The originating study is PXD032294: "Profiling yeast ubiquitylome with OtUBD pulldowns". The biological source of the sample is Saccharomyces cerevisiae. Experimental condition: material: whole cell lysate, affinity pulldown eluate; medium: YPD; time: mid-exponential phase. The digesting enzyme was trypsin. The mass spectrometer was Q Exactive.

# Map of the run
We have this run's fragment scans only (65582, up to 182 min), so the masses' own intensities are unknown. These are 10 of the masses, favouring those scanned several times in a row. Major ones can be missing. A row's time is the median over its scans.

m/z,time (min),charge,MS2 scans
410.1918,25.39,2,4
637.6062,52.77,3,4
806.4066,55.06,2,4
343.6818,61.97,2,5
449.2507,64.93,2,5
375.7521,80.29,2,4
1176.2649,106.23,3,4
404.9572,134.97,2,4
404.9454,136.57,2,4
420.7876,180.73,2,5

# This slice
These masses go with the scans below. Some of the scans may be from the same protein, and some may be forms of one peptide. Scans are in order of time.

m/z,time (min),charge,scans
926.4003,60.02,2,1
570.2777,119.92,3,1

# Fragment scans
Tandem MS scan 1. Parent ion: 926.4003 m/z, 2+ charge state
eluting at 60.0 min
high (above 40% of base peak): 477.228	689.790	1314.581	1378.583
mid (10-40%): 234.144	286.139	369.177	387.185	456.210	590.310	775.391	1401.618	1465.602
Peptide: GDLTSPDDM(+15.99)ENAINESK (confidence 90%)
Protein: Sterol-4-alpha-carboxylate 3-dehydrogenase ERG26, decarboxylating (ERG26, P53199)
Fragment ions:
234.144: y2
286.139: b3
369.177: b4-H2O
387.185: b4
456.210: b5-H2O
477.228: y4
590.310: y5
689.790: y12(2+)
775.391: y7
1314.581: y12-CH4SO
1378.583: y12
1465.602: y13

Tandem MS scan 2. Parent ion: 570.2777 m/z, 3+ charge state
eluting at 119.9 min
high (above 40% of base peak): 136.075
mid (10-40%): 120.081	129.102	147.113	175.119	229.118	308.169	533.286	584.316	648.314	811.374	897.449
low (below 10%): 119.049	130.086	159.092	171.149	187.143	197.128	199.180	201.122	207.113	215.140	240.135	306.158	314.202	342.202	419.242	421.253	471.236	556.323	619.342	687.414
Peptide: unknown

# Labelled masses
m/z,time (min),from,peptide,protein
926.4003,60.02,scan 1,GDLTSPDDM(+15.99)ENAINESK,ERG26
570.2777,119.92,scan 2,not assigned,-